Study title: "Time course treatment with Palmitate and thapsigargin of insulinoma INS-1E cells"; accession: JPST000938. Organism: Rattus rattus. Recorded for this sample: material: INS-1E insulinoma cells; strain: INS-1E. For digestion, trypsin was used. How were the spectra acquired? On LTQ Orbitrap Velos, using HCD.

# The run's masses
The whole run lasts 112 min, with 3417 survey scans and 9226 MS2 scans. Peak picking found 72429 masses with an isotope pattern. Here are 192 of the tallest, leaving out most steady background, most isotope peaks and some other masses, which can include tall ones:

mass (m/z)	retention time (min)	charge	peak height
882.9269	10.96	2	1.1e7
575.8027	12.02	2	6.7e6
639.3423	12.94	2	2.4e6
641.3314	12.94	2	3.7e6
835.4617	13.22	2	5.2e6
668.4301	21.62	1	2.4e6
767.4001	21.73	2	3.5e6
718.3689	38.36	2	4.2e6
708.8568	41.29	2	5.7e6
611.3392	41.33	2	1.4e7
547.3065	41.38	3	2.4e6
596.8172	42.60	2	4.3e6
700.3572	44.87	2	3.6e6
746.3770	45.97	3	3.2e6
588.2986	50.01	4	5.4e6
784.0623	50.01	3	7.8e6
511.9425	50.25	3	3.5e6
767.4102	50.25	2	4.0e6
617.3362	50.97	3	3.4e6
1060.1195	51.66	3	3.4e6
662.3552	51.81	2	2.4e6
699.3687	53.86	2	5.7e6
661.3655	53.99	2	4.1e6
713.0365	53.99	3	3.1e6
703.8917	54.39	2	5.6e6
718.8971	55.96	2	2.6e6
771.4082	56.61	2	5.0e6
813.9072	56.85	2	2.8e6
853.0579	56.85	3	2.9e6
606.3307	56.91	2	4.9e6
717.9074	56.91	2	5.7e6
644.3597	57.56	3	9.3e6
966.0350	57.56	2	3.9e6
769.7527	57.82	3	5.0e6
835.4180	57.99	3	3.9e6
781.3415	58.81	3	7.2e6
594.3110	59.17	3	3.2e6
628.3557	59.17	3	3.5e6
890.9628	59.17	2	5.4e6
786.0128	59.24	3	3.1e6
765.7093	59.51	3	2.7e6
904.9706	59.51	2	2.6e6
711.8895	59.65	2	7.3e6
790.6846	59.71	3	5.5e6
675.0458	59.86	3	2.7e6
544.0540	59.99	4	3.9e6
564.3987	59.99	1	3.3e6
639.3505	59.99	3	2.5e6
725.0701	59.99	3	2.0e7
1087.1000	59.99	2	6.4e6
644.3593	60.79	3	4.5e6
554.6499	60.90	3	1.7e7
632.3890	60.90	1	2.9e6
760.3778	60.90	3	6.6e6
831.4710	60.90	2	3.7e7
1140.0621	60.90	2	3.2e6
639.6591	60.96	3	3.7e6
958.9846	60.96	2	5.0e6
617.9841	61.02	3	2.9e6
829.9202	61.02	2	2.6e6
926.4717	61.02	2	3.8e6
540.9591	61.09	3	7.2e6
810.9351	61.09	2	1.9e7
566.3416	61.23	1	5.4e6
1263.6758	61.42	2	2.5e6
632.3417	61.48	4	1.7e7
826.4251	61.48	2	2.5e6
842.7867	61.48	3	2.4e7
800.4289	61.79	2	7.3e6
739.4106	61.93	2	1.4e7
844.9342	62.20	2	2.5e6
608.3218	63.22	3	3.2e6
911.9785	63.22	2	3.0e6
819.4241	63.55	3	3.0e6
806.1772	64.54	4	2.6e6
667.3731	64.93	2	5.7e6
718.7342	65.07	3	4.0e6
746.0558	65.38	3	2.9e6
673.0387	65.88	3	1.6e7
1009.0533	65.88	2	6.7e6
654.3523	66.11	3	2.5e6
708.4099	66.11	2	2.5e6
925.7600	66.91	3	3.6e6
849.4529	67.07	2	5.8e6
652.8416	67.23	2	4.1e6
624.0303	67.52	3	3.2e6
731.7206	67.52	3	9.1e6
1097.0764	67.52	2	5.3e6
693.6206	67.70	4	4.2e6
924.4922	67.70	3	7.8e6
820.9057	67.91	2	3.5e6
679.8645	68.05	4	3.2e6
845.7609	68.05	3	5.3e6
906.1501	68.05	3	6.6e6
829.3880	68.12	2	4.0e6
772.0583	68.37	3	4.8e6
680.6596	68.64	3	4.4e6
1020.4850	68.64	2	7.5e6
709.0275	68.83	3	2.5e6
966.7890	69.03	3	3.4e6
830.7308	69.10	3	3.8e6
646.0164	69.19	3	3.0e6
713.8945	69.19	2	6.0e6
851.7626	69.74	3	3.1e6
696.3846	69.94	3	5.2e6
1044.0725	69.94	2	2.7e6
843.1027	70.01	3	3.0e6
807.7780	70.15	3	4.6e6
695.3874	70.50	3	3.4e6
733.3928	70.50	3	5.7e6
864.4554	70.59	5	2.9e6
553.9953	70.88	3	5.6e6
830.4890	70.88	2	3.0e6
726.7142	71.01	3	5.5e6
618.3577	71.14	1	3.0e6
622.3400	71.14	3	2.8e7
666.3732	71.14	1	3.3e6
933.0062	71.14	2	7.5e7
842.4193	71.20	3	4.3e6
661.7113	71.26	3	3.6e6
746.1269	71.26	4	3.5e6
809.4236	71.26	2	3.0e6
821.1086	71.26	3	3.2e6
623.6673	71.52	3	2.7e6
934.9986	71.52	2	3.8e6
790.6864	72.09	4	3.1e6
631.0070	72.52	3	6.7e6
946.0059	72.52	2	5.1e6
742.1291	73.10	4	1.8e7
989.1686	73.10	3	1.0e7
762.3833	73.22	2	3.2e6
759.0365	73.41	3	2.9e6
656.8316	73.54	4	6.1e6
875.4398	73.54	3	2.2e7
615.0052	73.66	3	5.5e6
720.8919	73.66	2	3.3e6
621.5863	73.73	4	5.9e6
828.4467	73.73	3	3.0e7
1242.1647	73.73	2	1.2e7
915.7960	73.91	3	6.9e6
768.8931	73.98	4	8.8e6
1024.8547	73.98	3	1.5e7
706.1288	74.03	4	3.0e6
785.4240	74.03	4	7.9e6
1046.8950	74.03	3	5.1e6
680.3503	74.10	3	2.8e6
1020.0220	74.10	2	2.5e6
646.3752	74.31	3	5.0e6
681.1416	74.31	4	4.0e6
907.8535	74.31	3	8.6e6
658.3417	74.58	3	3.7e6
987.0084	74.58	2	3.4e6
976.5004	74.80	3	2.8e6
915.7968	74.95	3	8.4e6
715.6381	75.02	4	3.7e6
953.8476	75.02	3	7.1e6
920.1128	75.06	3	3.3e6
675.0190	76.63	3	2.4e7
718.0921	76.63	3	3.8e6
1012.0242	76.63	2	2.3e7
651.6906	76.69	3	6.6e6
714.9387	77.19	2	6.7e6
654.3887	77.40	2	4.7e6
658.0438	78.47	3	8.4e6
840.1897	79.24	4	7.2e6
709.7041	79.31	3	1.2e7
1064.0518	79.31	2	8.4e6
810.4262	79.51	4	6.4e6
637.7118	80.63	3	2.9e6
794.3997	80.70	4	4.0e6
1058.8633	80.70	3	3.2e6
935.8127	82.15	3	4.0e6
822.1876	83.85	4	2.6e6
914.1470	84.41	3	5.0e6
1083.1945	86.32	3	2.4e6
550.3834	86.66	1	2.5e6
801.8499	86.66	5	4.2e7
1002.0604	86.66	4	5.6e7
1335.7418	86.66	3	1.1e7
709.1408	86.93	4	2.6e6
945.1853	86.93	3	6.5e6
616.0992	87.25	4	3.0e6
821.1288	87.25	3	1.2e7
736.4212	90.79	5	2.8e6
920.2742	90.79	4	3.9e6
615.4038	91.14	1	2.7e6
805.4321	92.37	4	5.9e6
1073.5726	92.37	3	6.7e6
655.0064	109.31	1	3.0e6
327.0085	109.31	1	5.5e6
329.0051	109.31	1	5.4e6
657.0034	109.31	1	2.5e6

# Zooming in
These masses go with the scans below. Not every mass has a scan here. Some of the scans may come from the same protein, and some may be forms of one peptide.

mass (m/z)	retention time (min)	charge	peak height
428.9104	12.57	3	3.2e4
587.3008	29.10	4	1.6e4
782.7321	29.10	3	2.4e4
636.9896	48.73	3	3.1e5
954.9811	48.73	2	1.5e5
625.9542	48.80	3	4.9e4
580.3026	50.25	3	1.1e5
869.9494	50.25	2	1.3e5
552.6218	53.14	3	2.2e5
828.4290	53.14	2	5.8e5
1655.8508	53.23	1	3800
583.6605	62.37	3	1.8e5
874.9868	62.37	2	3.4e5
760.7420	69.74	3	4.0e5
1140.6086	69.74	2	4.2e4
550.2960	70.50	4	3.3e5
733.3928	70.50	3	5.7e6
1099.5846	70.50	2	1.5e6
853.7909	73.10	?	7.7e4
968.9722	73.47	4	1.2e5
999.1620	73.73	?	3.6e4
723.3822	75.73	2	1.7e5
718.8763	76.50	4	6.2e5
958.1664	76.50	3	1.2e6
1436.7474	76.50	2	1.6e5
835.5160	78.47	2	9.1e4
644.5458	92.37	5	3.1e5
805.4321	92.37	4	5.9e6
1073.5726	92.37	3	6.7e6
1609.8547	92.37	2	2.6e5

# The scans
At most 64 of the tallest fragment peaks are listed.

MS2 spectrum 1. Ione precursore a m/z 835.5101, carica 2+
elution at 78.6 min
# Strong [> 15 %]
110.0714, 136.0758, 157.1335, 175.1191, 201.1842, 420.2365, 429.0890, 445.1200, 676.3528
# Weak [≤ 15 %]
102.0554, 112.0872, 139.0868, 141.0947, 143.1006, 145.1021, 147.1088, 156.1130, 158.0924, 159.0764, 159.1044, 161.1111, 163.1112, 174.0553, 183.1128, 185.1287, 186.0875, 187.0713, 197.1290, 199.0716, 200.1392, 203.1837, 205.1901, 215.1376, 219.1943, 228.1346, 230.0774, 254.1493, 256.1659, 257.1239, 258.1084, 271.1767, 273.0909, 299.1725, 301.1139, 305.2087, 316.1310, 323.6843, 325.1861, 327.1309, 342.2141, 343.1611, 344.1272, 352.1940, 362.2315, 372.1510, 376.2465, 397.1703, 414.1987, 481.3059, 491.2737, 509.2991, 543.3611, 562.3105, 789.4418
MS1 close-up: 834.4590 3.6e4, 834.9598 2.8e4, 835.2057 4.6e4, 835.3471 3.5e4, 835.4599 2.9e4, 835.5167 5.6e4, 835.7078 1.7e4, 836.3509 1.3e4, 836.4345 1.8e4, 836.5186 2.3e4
Matches: no confident match

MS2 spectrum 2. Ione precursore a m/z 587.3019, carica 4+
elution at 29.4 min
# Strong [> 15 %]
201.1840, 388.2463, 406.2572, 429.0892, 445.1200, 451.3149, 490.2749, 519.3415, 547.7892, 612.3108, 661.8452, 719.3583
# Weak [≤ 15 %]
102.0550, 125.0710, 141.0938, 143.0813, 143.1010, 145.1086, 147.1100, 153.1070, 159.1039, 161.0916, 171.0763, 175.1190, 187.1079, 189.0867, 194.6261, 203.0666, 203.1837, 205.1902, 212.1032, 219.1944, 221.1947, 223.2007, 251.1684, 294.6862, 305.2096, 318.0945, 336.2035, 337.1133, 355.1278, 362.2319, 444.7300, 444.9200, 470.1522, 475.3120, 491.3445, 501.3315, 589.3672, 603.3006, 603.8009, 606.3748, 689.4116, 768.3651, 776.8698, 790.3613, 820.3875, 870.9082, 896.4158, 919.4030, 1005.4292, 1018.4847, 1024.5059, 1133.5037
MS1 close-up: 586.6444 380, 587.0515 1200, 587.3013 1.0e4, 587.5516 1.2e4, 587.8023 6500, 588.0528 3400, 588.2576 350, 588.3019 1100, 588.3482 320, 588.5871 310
Matches:
1. (+304.21)-TLSTSDDVEDRENEK(+304.21): 0.99
From: Exocyst complex component 4 (Exoc4, Q62824, Rattus norvegicus)
Assigned peaks:
102.0550	imm(E)
161.0916	internal-ST-CO
171.0763	internal-ST-H2O
189.0867	internal-ST
203.0666	internal-SD
305.2096	cleaved tag
318.0945	internal-SDD
406.2572	b1+
451.3149	y1+
490.2749	y5++
491.3445	a2+
501.3315	b2-H2O+
519.3415	b2+
547.7892	y6++
603.3006	y7-H2O++
603.8009	y7-NH3++
606.3748	b3+
612.3108	y7++
661.8452	y8++
689.4116	b4-H2O+
719.3583	y9++
768.3651	y10-NH3++
776.8698	y10++
820.3875	y11++
870.9082	y12++
1024.5059	b7+

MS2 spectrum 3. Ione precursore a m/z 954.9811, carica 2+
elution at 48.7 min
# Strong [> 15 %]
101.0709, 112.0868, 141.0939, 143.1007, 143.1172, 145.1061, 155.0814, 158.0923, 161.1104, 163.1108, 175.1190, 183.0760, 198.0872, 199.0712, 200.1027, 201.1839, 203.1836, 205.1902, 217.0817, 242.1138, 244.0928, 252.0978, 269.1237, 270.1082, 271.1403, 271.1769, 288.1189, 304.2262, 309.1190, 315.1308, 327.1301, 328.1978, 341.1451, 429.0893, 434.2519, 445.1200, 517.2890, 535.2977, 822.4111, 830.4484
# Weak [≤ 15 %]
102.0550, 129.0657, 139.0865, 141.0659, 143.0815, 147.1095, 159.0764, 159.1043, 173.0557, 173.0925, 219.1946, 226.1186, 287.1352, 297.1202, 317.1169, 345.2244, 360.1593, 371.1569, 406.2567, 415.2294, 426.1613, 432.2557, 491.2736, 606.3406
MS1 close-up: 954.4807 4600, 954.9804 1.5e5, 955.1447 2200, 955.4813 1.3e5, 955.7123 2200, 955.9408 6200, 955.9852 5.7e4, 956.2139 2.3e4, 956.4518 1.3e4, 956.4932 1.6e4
Matches:
1. (+304.21)-ETASEAADGAAQASGLR: 0.99
From: Nucleoprotein TPR (Tpr, A0A8L2UNA6, Rattus norvegicus)
Assigned peaks:
101.0709	imm(Q)
102.0550	imm(E)
112.0868	imm(R-NH3)
158.0923	y1-NH3+
175.1190	y1+
200.1027	internal-GAA
244.0928	internal-ADG
269.1237	internal-QAS-H2O
270.1082	internal-ASE-H2O
271.1403	internal-AAQ
271.1769	y2-NH3+
287.1352	internal-QAS
288.1189	internal-ASE
315.1308	internal-AADG
328.1978	y3-NH3+
345.2244	y3+
406.2567	a1+
415.2294	y4-NH3+
432.2557	y4+
434.2519	b1+
517.2890	b2-H2O+
535.2977	b2+
606.3406	b3+
822.4111	b5+
830.4484	y9+

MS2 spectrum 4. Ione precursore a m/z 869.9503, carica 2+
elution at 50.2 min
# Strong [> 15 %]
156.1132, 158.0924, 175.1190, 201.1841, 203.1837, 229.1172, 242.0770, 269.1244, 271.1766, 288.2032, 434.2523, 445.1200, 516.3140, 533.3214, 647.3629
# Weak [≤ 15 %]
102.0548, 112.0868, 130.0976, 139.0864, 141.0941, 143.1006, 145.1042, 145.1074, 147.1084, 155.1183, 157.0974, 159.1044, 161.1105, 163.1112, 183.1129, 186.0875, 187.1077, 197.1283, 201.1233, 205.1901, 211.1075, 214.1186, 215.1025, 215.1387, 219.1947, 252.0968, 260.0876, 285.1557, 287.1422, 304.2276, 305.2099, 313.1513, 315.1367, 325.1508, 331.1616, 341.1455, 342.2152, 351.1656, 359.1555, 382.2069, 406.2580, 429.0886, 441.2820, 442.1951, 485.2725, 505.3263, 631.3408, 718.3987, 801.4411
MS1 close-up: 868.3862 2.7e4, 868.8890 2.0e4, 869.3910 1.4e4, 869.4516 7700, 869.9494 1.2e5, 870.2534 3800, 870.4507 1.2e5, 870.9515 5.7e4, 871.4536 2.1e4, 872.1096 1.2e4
Matches:
1. (+304.21)-EVNAM(+15.99)VGSDVELR: 0.99
From: Inducible T-cell co-stimulator ligand (Icoslg, F1LVL2, Rattus norvegicus)
Assigned peaks:
102.0548	imm(E)
112.0868	imm(R-NH3)
157.0974	internal-VG
158.0924	y1-NH3+
175.1190	y1+
186.0875	internal-NA
187.1077	internal-DV-CO
201.1233	internal-VE-CO
211.1075	internal-VE-H2O
214.1186	internal-VN
215.1025	internal-DV
229.1172	internal-VE
242.0770	internal-GSD-H2O
260.0876	internal-GSD
271.1766	y2-NH3+
285.1557	internal-VNA
288.2032	y2+
305.2099	cleaved tag
359.1555	internal-VGSD
406.2580	a1+
434.2523	b1+
505.3263	a2+
516.3140	y4+
533.3214	b2+
631.3408	y5+
647.3629	b3+
718.3987	b4+
801.4411	b5-CH4SO+

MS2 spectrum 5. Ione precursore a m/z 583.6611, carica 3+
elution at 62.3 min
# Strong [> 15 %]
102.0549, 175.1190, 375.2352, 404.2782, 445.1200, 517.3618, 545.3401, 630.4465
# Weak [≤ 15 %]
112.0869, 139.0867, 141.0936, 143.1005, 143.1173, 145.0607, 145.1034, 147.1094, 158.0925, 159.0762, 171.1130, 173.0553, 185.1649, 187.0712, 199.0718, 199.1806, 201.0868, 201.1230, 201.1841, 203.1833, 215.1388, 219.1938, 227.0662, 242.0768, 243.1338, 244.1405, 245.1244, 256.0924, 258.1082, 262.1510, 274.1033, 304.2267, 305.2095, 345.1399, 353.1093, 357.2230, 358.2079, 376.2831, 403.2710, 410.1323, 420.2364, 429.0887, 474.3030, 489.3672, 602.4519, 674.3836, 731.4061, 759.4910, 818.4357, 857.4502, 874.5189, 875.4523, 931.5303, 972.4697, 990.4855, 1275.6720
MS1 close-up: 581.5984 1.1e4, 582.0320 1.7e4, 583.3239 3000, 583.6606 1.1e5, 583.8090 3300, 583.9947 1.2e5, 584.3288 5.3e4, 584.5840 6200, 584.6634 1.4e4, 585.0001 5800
Matches:
1. (+304.21)-VLIEDGSGEAVLSR: 0.99
From: Complement C3 (C3, P01026, Rattus norvegicus)
Assigned peaks:
102.0549	imm(E)
112.0869	imm(R-NH3)
143.1173	internal-AV-CO
145.0607	internal-GS
158.0925	y1-NH3+
159.0762	internal-GE-CO
171.1130	internal-AV
173.0553	internal-DG
175.1190	y1+
187.0712	internal-GE
201.0868	internal-EA
201.1230	internal-LS
215.1388	internal-IE-CO
243.1338	internal-IE
244.1405	y2-H2O+
245.1244	y2-NH3+
256.0924	internal-SGE-H2O
258.1082	internal-GEA
262.1510	y2+
274.1033	internal-SGE
305.2095	cleaved tag
345.1399	internal-SGEA
357.2230	y3-H2O+
358.2079	y3-NH3+
375.2352	y3+
376.2831	a1+
404.2782	b1+
474.3030	y4+
489.3672	a2+
517.3618	b2+
545.3401	y5+
602.4519	a3+
630.4465	b3+
674.3836	y6+
731.4061	y7+
759.4910	b4+
818.4357	y8+
857.4502	y9-H2O+
874.5189	b5+
875.4523	y9+
931.5303	b6+
972.4697	y10-H2O+
990.4855	y10+
1275.6720	b10+

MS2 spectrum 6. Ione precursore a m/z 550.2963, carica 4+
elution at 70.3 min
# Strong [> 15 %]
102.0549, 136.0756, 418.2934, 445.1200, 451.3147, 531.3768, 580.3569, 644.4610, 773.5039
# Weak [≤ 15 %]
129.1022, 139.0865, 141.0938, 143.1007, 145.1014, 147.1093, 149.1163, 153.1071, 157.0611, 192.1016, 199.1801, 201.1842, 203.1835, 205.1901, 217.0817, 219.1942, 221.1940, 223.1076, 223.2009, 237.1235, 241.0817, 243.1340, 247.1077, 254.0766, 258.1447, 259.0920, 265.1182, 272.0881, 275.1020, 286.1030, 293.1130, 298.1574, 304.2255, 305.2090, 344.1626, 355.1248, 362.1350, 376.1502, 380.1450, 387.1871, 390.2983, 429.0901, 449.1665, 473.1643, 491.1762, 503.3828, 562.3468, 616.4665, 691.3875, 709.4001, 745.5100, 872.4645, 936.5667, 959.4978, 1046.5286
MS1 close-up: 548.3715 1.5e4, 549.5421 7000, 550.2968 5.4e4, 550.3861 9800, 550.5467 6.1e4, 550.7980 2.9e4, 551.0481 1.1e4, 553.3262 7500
Matches:
1. (+304.21)-LLLEYTDSSYEEK(+304.21): 0.99
From: Glutathione S-transferase Mu 7 (Gstm7, P08009, Rattus norvegicus) (or a close relative)
Assigned peaks:
102.0549	imm(E)
136.0756	imm(Y)
217.0817	internal-TD
237.1235	internal-YT-CO
241.0817	internal-EE-H2O
243.1340	internal-LE
247.1077	internal-YT-H2O
259.0920	internal-EE
265.1182	internal-YT
275.1020	internal-EY-H2O
293.1130	internal-EY
305.2090	cleaved tag
362.1350	internal-YTD-H2O
380.1450	internal-YTD
390.2983	a1+
418.2934	b1+
451.3147	y1+
503.3828	a2+
531.3768	b2+
562.3468	y2-H2O+
580.3569	y2+
616.4665	a3+
644.4610	b3+
691.3875	y3-H2O+
709.4001	y3+
745.5100	a4+
773.5039	b4+
872.4645	y4+
936.5667	b5+
959.4978	y5+
1046.5286	y6+

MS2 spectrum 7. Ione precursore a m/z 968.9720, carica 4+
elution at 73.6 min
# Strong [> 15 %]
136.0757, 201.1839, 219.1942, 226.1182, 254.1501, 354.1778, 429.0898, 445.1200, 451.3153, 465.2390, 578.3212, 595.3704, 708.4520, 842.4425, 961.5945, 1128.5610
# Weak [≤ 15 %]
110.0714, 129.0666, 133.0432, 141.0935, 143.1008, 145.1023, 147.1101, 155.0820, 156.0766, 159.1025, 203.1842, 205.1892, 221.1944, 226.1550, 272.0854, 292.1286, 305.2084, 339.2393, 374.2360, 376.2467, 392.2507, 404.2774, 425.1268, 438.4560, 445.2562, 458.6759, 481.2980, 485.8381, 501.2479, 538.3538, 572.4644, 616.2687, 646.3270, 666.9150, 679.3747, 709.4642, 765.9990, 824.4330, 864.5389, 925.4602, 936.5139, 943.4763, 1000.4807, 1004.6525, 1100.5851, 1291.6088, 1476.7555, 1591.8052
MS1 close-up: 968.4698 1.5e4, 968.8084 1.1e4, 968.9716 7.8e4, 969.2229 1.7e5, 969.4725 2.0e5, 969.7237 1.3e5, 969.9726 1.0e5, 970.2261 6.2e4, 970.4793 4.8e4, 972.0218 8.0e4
Matches:
1. (+304.21)-C(+57.02)ITYTGQYQSDC(+57.02)LLPQQFDC(+57.02)EPGVLGSK(+304.21): 0.99
From: Tripartite motif-containing protein 26 (Trim26, P62603, Rattus norvegicus)
Assigned peaks:
133.0432	imm(C(cam))
136.0757	imm(Y)
155.0820	internal-PG
226.1182	internal-PQ
226.1550	y1++
254.1501	internal-PGV
292.1286	internal-QY
305.2084	cleaved tag
354.1778	internal-PQQ
451.3153	y1+
465.2390	b1+
481.2980	y7++
501.2479	internal-PQQF
538.3538	y2+
578.3212	b2+
595.3704	y3+
616.2687	internal-PQQFD
679.3747	b3+
708.4520	y4+
709.4642	y4+ M+1
824.4330	b4-H2O+
842.4425	b4+
864.5389	y6+
925.4602	b5-H2O+
943.4763	b5+
961.5945	y7+
1000.4807	b6+
1128.5610	b7+
1291.6088	b8+

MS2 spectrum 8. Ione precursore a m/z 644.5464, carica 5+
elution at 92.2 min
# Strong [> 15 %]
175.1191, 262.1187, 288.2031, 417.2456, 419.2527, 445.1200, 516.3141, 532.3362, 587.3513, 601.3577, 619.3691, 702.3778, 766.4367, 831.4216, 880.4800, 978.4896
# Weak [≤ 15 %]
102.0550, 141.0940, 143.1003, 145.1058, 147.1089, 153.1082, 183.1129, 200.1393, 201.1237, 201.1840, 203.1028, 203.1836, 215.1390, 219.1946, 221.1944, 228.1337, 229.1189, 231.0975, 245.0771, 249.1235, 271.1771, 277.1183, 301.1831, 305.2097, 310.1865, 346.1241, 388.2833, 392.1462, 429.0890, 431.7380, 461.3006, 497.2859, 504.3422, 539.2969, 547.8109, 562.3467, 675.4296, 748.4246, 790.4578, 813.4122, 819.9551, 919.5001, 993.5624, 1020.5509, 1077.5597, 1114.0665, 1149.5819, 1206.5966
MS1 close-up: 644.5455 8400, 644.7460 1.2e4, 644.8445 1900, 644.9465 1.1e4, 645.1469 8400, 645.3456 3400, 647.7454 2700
Matches:
1. (+304.21)-NLSFNITEDELK(+304.21)EVFEDAVEIR: 0.99
From: Nucleolin (Ncl, P13383, Rattus norvegicus)
Assigned peaks:
102.0550	imm(E)
175.1191	y1+
183.1129	internal-LS-H2O
200.1393	internal-NI-CO
201.1237	internal-LS
203.1028	internal-TE-CO
215.1390	internal-IT
228.1337	internal-NI
229.1189	internal-EV
231.0975	internal-TE
245.0771	internal-ED
249.1235	internal-FE-CO
262.1187	internal-FN
271.1771	y2-NH3+
277.1183	internal-FE
288.2031	y2+
305.2097	cleaved tag
346.1241	internal-TED
392.1462	internal-FED
417.2456	y3+
419.2527	b1+
504.3422	a2+
516.3141	y4+
532.3362	b2+
562.3467	internal-K(+304.21)E
587.3513	y5+
601.3577	b3-H2O+
619.3691	b3+
675.4296	internal-ELK(+304.21)
702.3778	y6+
748.4246	b4-H2O+
766.4367	b4+
790.4578	internal-DELK(+304.21)
813.4122	y7-H2O+
819.9551	y11++
831.4216	y7+
880.4800	b5+
978.4896	y8+
993.5624	b6+
1077.5597	y9+
1206.5966	y10+

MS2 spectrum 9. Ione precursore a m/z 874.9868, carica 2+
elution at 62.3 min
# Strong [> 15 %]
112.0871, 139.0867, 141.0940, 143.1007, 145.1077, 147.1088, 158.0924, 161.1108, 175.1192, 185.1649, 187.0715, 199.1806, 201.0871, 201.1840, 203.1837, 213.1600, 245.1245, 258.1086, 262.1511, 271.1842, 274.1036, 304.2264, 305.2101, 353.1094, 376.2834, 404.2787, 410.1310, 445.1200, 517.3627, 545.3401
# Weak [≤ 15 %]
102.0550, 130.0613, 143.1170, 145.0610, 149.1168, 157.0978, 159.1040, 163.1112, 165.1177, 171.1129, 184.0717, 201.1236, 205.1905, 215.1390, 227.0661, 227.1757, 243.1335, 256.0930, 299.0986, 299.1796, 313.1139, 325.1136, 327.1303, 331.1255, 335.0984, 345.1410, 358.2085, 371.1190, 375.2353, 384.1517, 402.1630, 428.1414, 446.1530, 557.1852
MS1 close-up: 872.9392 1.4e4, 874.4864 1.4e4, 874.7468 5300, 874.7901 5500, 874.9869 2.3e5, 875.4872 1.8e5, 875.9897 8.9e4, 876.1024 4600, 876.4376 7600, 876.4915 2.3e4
The same neutral mass as scan 5, at another charge and at about the same time. The peaks in common include that scan's b1+, b2+, y1+, y2+, y3+ and y5+.
Matches:
1. (+304.21)-VLIEDGSGEAVLSR: 0.90
From: Complement C3 (C3, P01026, Rattus norvegicus)
Assigned peaks:
102.0550	imm(E)
112.0871	imm(R-NH3)
158.0924	y1-NH3+
175.1192	y1+
245.1245	y2-NH3+
256.0930	internal-SGE-H2O
258.1086	internal-GEA
262.1511	y2+
274.1036	internal-SGE
305.2101	cleaved tag
331.1255	internal-GSGE
345.1410	internal-SGEA
358.2085	y3-NH3+
375.2353	y3+
376.2834	a1+
404.2787	b1+
517.3627	b2+
545.3401	y5+

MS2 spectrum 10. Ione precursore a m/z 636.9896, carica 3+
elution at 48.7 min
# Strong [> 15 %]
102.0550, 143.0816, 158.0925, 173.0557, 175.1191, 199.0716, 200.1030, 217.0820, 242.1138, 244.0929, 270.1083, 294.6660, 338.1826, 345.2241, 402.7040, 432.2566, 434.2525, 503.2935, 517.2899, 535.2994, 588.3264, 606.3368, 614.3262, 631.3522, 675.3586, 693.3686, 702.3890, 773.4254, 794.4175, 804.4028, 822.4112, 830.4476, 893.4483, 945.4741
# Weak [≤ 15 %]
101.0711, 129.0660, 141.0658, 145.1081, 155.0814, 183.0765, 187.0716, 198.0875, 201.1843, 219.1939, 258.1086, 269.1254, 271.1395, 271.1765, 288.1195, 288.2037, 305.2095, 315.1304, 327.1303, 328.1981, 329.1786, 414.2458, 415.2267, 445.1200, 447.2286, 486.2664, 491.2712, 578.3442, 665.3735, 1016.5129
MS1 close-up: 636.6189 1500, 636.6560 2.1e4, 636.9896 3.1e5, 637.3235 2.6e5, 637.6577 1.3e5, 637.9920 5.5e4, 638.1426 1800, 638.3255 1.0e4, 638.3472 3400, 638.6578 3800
Same neutral mass as scan 3, at another charge and at about the same time. Shared peaks include scan 3's b1+, b2+, b3+, b5+, y1+, y3+, y4+ and y9+.
Matches:
1. (+304.21)-ETASEAADGAAQASGLR: 0.99
From: Nucleoprotein TPR (Tpr, A0A8L2UNA6, Rattus norvegicus)
Assigned peaks:
101.0711	imm(Q)
102.0550	imm(E)
129.0660	internal-GA
143.0816	internal-AA
158.0925	y1-NH3+
173.0557	internal-DG
175.1191	y1+
187.0716	internal-AD
199.0716	internal-SE-H2O
200.1030	internal-AQ
217.0820	internal-SE
244.0929	internal-ADG
258.1086	internal-AAD
270.1083	internal-ASE-H2O
271.1395	internal-AAQ
271.1765	y2-NH3+
288.1195	internal-ASE
288.2037	y2+
305.2095	cleaved tag
315.1304	internal-AADG
328.1981	y3-NH3+
329.1786	internal-ASGL
345.2241	y3+
414.2458	y4-H2O+
415.2267	y4-NH3+
432.2566	y4+
434.2525	b1+
486.2664	y5-NH3+
503.2935	y5+
517.2899	b2-H2O+
535.2994	b2+
578.3442	a3+
588.3264	b3-H2O+
606.3368	b3+
614.3262	y6-NH3+
631.3522	y6+
665.3735	a4+
675.3586	b4-H2O+
693.3686	b4+
702.3890	y7+
773.4254	y8+
794.4175	a5+
804.4028	b5-H2O+
822.4112	b5+
830.4476	y9+
893.4483	b6+
945.4741	y10+
1016.5129	y11+

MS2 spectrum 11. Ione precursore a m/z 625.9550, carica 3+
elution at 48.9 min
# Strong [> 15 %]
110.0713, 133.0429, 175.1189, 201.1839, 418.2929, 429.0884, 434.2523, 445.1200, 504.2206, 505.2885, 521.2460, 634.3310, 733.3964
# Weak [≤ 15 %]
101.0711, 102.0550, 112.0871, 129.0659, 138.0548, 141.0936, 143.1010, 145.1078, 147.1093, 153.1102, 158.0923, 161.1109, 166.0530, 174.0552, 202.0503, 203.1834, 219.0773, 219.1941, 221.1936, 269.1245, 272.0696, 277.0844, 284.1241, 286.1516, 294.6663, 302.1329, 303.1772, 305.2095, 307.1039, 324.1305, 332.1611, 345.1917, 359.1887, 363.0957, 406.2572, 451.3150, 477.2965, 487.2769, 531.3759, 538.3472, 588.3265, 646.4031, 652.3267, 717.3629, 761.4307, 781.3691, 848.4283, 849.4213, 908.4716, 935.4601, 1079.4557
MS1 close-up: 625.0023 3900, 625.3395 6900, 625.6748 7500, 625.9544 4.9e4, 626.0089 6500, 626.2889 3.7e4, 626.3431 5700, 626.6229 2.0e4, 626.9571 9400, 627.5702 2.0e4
Matches:
1. (+304.21)-EAM(+15.99)EC(+57.02)SDVIW(+31.99)QR: 0.90
From: LanC like glutathione S-transferase 2 (Lancl2, A0ABK0LJ32, Rattus norvegicus)
Assigned peaks:
101.0711	imm(Q)
102.0550	imm(E)
112.0871	imm(R-NH3)
133.0429	imm(C(cam))
158.0923	y1-NH3+
175.1189	y1+
219.0773	internal-AM(+15.99)
277.0844	internal-M(+15.99)E
284.1241	internal-SDV-H2O
286.1516	y2-NH3+
302.1329	internal-SDV
303.1772	y2+
305.2095	cleaved tag
332.1611	internal-IW(+31.99)
363.0957	internal-C(+57.02)SD
406.2572	a1+
434.2523	b1+
477.2965	a2+
487.2769	b2-H2O+
504.2206	y3-NH3+
505.2885	b2+
521.2460	y3+
588.3265	b3-CH4SO+
634.3310	y4+
652.3267	b3+
717.3629	b4-CH4SO+
733.3964	y5+
781.3691	b4+
848.4283	y6+
849.4213	y6+ M+1
935.4601	y7+
1079.4557	b7-CH4SO+

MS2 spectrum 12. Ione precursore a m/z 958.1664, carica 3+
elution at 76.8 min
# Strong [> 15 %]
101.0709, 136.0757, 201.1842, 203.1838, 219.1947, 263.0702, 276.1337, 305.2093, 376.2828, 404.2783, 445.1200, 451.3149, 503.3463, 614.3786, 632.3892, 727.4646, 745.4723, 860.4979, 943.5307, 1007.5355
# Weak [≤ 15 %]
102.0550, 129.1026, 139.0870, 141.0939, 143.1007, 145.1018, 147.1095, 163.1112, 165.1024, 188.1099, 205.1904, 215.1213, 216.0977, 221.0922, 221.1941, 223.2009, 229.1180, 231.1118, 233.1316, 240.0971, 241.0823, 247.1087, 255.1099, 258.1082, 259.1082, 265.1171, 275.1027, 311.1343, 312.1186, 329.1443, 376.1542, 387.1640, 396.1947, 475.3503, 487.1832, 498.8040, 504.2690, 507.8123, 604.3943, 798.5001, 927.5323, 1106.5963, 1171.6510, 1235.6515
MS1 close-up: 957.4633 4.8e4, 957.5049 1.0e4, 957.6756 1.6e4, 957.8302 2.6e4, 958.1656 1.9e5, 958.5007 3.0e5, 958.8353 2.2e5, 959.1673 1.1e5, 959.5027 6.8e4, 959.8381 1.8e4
Matches:
1. (+304.21)-VVELDM(+15.99)VEYGSQFQEALYK(+304.21): 0.99
From: Glutaredoxin-2, mitochondrial (Glrx2, Q6AXW1, Rattus norvegicus)
Assigned peaks:
101.0709	imm(Q)
102.0550	imm(E)
136.0757	imm(Y)
216.0977	internal-SQ
221.0922	internal-YG
229.1180	internal-VE
240.0971	internal-QE-H2O
247.1087	internal-M(+15.99)V
258.1082	internal-QE
263.0702	internal-DM(+15.99)
276.1337	internal-QF
305.2093	cleaved tag
311.1343	internal-QEA-H2O
329.1443	internal-QEA
376.1542	internal-LDM(+15.99)
376.2828	a1+
404.2783	b1+
451.3149	y1+
475.3503	a2+
503.3463	b2+
604.3943	a3+
614.3786	y2+
632.3892	b3+
727.4646	y3+
745.4723	b4+
798.5001	y4+
860.4979	b5+
927.5323	y5+
943.5307	b6-CH4SO+
1007.5355	b6+
1106.5963	b7+
1171.6510	b8-CH4SO+
1235.6515	b8+

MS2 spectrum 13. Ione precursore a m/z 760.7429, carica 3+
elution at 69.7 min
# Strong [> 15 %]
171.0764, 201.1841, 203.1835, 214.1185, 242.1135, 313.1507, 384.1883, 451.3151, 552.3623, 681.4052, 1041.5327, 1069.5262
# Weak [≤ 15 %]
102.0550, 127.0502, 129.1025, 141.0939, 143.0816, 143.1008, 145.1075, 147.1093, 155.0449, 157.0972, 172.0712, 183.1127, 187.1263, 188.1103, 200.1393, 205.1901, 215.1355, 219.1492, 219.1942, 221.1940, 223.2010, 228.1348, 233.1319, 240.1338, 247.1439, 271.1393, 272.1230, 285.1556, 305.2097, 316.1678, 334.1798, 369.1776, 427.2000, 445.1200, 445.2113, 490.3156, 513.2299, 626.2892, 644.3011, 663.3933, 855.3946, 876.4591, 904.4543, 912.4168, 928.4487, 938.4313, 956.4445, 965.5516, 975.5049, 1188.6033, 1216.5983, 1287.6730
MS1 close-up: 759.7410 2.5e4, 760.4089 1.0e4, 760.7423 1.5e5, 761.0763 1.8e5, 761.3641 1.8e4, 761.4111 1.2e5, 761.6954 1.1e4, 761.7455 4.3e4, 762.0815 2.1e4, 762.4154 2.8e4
Matches:
1. (+42.01)-GAAAAEADRTLFVGNLETK(+304.21): 0.99
From: RNA binding motif protein 7 (Rbm7, A0A8I6ACC7, Rattus norvegicus)
Assigned peaks:
102.0550	imm(E)
129.1025	internal-VG-CO
143.0816	a2+
157.0972	internal-VG
171.0764	b2+
172.0712	internal-GN
200.1393	internal-NL-CO
214.1185	a3+
215.1355	internal-TL
219.1492	internal-FV-CO
228.1348	internal-NL
242.1135	b3+
247.1439	internal-FV
271.1393	internal-VGN
272.1230	internal-AAE
285.1556	a4+
305.2097	cleaved tag
313.1507	b4+
384.1883	b5+
451.3151	y1+
513.2299	b6+
552.3623	y2+
663.3933	y3-H2O+
681.4052	y3+
855.3946	b9+
928.4487	a10+
938.4313	b10-H2O+
956.4445	b10+
965.5516	y6+
1041.5327	a11+
1069.5262	b11+
1188.6033	a12+
1216.5983	b12+

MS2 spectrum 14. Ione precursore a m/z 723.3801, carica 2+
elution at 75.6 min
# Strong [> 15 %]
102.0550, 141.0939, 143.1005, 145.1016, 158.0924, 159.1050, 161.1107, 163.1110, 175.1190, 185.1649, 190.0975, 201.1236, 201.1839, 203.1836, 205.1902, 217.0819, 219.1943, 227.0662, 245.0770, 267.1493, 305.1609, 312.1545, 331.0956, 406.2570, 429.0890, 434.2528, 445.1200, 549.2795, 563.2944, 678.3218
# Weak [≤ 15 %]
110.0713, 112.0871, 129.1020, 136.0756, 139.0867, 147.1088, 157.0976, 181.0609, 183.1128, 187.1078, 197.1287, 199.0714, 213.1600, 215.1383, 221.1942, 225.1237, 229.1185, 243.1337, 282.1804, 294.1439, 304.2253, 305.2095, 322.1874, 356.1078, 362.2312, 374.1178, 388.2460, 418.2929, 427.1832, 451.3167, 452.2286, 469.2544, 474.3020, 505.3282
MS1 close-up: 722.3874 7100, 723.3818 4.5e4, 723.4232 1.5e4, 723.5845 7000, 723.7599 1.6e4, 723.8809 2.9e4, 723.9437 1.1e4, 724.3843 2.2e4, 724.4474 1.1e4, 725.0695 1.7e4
Matches:
1. (+304.21)-EDELSVFFR: 0.99
From: Ubiquitin carboxyl-terminal hydrolase MINDY-1 (Mindy1, Q5BJQ2, Rattus norvegicus)
Assigned peaks:
102.0550	imm(E)
112.0871	imm(R-NH3)
158.0924	y1-NH3+
175.1190	y1+
305.1609	y2-NH3+
305.2095	cleaved tag
322.1874	y2+
406.2570	a1+
434.2528	b1+
452.2286	y3-NH3+
469.2544	y3+
549.2795	b2+
678.3218	b3+

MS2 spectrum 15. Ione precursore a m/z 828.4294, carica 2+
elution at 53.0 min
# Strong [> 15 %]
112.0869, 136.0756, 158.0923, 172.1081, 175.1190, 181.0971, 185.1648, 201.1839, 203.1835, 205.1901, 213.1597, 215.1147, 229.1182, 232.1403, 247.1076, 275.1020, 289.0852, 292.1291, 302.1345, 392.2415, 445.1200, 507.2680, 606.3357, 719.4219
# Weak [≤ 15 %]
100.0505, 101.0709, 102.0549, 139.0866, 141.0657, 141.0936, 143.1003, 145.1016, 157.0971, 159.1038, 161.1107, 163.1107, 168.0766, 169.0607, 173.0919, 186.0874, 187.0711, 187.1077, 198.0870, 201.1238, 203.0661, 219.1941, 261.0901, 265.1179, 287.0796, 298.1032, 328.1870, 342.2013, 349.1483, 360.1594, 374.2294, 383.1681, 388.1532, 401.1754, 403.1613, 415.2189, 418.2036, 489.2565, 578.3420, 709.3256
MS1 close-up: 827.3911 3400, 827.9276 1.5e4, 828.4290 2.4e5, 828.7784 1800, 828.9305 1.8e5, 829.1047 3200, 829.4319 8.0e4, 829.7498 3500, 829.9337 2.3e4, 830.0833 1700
Matches:
1. (+304.21)-SDVLVEYQGEGR: 0.99
From: N-acetylglucosamine-6-sulfatase (Gns, Q32KJ5, Rattus norvegicus)
Assigned peaks:
101.0709	imm(Q)
102.0549	imm(E)
112.0869	imm(R-NH3)
136.0756	imm(Y)
158.0923	y1-NH3+
175.1190	y1+
215.1147	y2-NH3+
232.1403	y2+
328.1870	internal-DVL
342.2013	internal-LVE
349.1483	internal-YQG
392.2415	b1+
401.1754	y4-NH3+
418.2036	y4+
489.2565	b2-H2O+
507.2680	b2+
578.3420	a3+
606.3357	b3+
709.3256	y6+
719.4219	b4+

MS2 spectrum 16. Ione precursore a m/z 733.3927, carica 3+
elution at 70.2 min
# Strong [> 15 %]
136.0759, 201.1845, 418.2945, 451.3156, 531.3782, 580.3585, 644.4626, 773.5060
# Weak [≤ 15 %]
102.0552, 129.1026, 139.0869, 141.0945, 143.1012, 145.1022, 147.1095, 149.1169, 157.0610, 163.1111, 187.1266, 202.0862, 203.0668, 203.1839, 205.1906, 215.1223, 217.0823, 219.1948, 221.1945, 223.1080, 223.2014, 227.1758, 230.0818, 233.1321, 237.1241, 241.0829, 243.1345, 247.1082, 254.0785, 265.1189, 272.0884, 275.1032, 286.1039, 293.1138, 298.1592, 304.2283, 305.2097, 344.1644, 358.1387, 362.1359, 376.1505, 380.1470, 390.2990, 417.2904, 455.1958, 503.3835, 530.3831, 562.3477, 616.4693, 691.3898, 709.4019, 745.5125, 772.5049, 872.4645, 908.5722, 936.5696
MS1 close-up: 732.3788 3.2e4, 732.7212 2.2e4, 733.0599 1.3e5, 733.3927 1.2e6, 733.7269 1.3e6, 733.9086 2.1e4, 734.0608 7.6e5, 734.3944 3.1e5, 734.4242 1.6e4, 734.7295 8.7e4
The same neutral mass as scan 6, in a different charge state and at about the same time. The peaks in common include that scan's b2+, b3+, b4+, b5+, y1+, y2+, y3+ and y4+.
Matches:
1. (+304.21)-LLLEYTDSSYEEK(+304.21): 0.99
From: Glutathione S-transferase Mu 7 (Gstm7, P08009, Rattus norvegicus) (or a close relative)
Assigned peaks:
102.0552	imm(E)
136.0759	imm(Y)
203.0668	internal-DS
217.0823	internal-TD
227.1758	internal-LL
237.1241	internal-YT-CO
243.1345	internal-LE
247.1082	internal-YT-H2O
265.1189	internal-YT
275.1032	internal-EY-H2O
293.1138	internal-EY
305.2097	cleaved tag
362.1359	internal-YTD-H2O
380.1470	internal-YTD
390.2990	a1+
418.2945	b1+
451.3156	y1+
503.3835	a2+
531.3782	b2+
562.3477	y2-H2O+
580.3585	y2+
616.4693	a3+
644.4626	b3+
691.3898	y3-H2O+
709.4019	y3+
745.5125	a4+
773.5060	b4+
872.4645	y4+
908.5722	a5+
936.5696	b5+

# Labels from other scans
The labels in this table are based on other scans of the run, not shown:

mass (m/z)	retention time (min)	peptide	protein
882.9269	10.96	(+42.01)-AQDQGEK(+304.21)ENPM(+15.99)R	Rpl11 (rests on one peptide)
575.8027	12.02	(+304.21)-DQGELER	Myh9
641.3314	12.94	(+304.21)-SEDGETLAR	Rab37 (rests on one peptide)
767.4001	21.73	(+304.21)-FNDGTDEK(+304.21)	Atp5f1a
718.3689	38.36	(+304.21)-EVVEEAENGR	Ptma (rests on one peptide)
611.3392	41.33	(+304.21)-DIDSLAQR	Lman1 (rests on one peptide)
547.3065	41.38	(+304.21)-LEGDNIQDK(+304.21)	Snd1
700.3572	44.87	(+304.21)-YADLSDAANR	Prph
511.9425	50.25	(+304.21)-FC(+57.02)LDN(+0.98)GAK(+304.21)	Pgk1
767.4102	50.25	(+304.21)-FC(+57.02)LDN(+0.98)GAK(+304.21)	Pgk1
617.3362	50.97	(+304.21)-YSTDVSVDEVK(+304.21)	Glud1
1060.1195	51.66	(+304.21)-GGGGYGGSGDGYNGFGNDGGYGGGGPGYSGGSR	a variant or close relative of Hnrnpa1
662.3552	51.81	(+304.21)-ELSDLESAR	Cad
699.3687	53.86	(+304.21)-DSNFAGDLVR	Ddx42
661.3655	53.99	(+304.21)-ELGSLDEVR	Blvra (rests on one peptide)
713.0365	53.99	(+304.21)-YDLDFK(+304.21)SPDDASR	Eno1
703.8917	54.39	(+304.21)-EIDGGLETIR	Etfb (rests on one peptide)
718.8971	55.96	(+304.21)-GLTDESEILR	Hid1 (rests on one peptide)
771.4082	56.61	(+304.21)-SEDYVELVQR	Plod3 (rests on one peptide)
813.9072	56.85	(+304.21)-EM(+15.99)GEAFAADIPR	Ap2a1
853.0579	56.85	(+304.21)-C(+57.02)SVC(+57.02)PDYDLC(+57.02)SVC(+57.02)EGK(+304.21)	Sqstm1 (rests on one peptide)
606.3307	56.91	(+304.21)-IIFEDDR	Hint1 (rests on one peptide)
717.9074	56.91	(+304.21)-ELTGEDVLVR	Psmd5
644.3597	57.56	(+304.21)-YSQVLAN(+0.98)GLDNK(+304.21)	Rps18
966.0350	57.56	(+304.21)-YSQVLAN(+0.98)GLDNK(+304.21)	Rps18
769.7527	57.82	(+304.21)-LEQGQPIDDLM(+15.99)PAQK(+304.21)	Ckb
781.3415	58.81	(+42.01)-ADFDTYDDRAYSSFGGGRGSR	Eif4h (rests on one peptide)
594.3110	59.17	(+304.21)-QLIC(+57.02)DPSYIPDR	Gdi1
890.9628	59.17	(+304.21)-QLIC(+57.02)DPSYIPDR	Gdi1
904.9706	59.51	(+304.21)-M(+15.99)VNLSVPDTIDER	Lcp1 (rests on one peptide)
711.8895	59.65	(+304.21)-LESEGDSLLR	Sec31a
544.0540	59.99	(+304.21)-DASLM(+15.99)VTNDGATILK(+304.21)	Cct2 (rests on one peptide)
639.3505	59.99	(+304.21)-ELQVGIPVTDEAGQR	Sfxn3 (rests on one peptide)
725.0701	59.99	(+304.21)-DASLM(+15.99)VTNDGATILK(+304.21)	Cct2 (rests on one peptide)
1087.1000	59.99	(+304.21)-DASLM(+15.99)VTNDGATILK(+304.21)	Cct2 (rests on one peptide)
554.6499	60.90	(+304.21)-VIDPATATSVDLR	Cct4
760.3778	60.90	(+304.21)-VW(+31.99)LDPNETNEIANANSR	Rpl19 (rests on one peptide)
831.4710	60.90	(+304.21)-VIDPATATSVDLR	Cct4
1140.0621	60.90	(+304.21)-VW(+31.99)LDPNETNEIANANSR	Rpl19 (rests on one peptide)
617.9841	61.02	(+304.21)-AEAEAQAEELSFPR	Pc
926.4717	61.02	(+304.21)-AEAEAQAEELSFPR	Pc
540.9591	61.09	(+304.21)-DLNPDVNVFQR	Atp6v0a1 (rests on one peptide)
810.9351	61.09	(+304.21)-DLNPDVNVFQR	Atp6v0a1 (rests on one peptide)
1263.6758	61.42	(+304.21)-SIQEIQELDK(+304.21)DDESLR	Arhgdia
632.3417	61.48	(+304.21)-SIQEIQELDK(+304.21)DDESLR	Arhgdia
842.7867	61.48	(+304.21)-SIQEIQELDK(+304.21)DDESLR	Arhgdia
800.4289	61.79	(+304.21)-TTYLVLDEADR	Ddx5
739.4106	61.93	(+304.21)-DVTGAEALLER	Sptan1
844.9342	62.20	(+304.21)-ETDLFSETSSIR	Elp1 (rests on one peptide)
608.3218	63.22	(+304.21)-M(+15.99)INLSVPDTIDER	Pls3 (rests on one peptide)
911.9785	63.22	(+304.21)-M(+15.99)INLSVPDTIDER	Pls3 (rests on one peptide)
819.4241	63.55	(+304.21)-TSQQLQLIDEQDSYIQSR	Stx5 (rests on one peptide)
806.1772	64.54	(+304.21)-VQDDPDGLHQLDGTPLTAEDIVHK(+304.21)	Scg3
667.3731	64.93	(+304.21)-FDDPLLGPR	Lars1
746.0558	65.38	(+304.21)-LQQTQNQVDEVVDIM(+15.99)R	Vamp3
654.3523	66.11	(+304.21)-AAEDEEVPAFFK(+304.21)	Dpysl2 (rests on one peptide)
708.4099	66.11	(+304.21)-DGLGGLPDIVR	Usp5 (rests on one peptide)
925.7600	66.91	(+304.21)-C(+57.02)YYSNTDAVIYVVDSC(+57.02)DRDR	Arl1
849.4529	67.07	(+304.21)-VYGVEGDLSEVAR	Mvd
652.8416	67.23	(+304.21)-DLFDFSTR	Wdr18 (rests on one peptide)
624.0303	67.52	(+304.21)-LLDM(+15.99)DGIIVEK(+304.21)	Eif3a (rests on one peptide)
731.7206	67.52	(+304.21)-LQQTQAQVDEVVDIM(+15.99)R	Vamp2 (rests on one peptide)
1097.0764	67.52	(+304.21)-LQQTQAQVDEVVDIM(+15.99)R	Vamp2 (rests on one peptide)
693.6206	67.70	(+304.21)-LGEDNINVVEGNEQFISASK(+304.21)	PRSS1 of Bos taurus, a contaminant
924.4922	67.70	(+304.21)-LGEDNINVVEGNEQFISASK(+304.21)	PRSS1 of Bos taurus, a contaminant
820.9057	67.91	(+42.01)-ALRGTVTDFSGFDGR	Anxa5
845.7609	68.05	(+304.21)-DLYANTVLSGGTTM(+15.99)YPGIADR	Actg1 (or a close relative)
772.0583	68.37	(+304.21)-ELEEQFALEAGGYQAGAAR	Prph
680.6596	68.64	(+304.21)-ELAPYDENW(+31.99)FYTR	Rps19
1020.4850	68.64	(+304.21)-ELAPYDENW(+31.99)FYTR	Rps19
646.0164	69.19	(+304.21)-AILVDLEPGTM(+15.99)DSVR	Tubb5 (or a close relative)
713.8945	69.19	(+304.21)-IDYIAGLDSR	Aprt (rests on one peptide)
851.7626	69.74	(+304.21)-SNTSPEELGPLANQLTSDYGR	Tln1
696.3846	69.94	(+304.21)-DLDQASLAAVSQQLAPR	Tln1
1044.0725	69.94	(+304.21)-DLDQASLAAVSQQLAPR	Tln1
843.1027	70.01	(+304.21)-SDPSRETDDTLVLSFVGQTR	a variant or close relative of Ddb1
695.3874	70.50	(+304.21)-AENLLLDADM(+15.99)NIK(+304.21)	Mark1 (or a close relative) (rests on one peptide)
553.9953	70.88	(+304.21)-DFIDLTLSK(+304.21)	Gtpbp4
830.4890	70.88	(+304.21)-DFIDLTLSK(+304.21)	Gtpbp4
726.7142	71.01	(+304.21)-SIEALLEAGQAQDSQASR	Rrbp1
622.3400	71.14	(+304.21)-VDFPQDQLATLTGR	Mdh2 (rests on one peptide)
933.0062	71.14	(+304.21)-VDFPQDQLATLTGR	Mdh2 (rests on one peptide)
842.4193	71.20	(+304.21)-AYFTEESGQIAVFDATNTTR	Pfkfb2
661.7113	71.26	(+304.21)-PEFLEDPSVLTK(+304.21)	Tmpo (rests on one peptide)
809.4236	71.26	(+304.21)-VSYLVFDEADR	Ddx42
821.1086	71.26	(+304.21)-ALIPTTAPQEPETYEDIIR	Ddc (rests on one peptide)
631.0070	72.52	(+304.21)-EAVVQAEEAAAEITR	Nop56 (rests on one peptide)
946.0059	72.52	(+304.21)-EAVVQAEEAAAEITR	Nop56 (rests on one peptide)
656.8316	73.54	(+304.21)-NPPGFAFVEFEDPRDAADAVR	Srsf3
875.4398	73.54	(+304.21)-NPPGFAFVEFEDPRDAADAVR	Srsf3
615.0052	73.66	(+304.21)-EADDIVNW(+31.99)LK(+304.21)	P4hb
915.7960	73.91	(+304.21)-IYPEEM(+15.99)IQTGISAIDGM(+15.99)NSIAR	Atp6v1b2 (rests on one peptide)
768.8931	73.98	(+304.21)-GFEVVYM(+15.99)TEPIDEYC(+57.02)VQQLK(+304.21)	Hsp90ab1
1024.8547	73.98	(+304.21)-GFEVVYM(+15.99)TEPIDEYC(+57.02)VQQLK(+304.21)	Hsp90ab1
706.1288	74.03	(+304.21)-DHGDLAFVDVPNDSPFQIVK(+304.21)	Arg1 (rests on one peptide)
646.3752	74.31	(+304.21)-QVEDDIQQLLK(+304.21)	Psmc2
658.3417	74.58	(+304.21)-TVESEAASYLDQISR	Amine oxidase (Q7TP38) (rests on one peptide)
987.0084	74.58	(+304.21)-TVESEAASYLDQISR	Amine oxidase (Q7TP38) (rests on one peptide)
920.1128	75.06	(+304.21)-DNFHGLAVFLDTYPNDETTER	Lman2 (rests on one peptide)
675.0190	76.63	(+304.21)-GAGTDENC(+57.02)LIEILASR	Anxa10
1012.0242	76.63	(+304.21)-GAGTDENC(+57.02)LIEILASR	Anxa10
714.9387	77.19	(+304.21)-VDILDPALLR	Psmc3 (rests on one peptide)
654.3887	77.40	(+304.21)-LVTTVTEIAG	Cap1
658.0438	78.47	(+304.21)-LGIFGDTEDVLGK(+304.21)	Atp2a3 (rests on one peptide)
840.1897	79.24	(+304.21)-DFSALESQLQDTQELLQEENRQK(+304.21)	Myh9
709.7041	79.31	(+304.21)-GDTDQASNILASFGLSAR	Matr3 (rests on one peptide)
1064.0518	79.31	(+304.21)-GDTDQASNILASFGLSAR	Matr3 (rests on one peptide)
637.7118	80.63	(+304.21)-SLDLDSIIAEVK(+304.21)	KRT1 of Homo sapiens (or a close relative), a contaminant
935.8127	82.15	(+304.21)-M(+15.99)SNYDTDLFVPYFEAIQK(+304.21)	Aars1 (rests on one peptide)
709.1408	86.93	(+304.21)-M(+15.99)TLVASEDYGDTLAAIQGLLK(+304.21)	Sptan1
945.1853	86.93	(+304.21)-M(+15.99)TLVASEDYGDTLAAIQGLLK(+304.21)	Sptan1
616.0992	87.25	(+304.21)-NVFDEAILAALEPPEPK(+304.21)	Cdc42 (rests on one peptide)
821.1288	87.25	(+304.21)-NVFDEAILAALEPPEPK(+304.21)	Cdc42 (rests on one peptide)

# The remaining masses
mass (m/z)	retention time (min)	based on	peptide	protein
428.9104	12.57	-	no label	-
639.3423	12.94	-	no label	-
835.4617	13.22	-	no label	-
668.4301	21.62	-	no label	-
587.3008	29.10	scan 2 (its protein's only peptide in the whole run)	(+304.21)-TLSTSDDVEDRENEK(+304.21)	Exoc4 (rests on one peptide)
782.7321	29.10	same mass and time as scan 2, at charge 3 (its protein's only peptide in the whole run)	(+304.21)-TLSTSDDVEDRENEK(+304.21)	Exoc4 (rests on one peptide)
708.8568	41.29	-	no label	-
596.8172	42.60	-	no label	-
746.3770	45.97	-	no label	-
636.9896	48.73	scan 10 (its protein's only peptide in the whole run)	(+304.21)-ETASEAADGAAQASGLR	Tpr (rests on one peptide)
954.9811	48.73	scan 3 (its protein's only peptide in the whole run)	(+304.21)-ETASEAADGAAQASGLR	Tpr (rests on one peptide)
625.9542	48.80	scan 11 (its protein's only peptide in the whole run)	(+304.21)-EAM(+15.99)EC(+57.02)SDVIW(+31.99)QR	Lancl2 (rests on one peptide)
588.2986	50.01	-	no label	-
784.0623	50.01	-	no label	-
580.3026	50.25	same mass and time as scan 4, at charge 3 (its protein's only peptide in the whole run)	(+304.21)-EVNAM(+15.99)VGSDVELR	Icoslg (rests on one peptide)
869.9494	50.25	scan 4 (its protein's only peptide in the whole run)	(+304.21)-EVNAM(+15.99)VGSDVELR	Icoslg (rests on one peptide)
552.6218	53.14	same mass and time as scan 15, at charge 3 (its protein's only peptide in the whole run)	(+304.21)-SDVLVEYQGEGR	Gns (rests on one peptide)
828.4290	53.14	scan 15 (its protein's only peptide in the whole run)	(+304.21)-SDVLVEYQGEGR	Gns (rests on one peptide)
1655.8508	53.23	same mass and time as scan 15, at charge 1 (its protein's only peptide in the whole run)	(+304.21)-SDVLVEYQGEGR	Gns (rests on one peptide)
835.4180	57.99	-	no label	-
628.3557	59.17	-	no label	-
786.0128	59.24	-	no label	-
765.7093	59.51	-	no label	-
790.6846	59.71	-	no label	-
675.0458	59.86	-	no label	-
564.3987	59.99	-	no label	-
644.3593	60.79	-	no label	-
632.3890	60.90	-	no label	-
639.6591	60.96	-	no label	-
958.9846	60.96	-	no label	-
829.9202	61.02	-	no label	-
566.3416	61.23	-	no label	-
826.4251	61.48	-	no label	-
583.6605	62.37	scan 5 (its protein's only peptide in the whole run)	(+304.21)-VLIEDGSGEAVLSR	C3 (rests on one peptide)
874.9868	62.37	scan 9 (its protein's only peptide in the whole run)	(+304.21)-VLIEDGSGEAVLSR	C3 (rests on one peptide)
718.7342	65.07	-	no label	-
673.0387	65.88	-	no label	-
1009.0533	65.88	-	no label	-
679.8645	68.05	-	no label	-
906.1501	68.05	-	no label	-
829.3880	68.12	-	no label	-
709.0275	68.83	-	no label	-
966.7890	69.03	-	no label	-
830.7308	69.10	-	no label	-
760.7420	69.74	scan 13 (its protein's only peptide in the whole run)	(+42.01)-GAAAAEADRTLFVGNLETK(+304.21)	Rbm7 (rests on one peptide)
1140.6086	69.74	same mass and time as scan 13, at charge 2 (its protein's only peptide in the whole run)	(+42.01)-GAAAAEADRTLFVGNLETK(+304.21)	Rbm7 (rests on one peptide)
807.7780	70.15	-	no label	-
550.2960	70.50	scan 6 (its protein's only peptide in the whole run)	(+304.21)-LLLEYTDSSYEEK(+304.21)	Gstm7 (or a close relative) (rests on one peptide)
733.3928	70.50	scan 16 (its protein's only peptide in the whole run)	(+304.21)-LLLEYTDSSYEEK(+304.21)	Gstm7 (or a close relative) (rests on one peptide)
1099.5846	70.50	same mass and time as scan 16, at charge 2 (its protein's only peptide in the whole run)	(+304.21)-LLLEYTDSSYEEK(+304.21)	Gstm7 (or a close relative) (rests on one peptide)
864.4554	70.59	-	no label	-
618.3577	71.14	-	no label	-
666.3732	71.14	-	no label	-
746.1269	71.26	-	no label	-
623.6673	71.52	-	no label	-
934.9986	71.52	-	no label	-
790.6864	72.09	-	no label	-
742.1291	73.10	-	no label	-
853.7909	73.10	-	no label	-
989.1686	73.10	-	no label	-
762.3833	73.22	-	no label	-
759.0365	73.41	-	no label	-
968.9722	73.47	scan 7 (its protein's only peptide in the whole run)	(+304.21)-C(+57.02)ITYTGQYQSDC(+57.02)LLPQQFDC(+57.02)EPGVLGSK(+304.21)	Trim26 (rests on one peptide)
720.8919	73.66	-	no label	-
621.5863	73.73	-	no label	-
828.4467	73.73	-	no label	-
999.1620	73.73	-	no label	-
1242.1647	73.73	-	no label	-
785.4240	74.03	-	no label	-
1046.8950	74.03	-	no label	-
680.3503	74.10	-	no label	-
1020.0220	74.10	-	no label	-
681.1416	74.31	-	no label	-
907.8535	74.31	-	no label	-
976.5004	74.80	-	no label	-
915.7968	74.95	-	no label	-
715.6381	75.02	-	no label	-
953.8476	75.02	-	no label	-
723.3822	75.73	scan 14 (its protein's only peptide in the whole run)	(+304.21)-EDELSVFFR	Mindy1 (rests on one peptide)
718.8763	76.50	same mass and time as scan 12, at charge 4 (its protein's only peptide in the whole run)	(+304.21)-VVELDM(+15.99)VEYGSQFQEALYK(+304.21)	Glrx2 (rests on one peptide)
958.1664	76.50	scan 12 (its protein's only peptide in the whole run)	(+304.21)-VVELDM(+15.99)VEYGSQFQEALYK(+304.21)	Glrx2 (rests on one peptide)
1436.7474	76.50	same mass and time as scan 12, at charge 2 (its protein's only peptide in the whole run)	(+304.21)-VVELDM(+15.99)VEYGSQFQEALYK(+304.21)	Glrx2 (rests on one peptide)
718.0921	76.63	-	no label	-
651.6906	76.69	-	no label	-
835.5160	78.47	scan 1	no label	-
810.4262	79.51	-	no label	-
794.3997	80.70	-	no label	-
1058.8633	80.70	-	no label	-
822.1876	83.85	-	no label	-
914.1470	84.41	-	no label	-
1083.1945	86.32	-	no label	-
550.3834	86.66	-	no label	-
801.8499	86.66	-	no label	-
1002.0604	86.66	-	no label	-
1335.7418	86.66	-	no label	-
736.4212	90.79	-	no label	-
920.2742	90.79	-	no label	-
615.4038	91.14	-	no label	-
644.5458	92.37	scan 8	(+304.21)-NLSFNITEDELK(+304.21)EVFEDAVEIR	Ncl
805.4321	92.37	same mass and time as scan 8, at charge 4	(+304.21)-NLSFNITEDELK(+304.21)EVFEDAVEIR	Ncl
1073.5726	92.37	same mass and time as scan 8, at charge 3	(+304.21)-NLSFNITEDELK(+304.21)EVFEDAVEIR	Ncl
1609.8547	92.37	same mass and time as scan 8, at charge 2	(+304.21)-NLSFNITEDELK(+304.21)EVFEDAVEIR	Ncl
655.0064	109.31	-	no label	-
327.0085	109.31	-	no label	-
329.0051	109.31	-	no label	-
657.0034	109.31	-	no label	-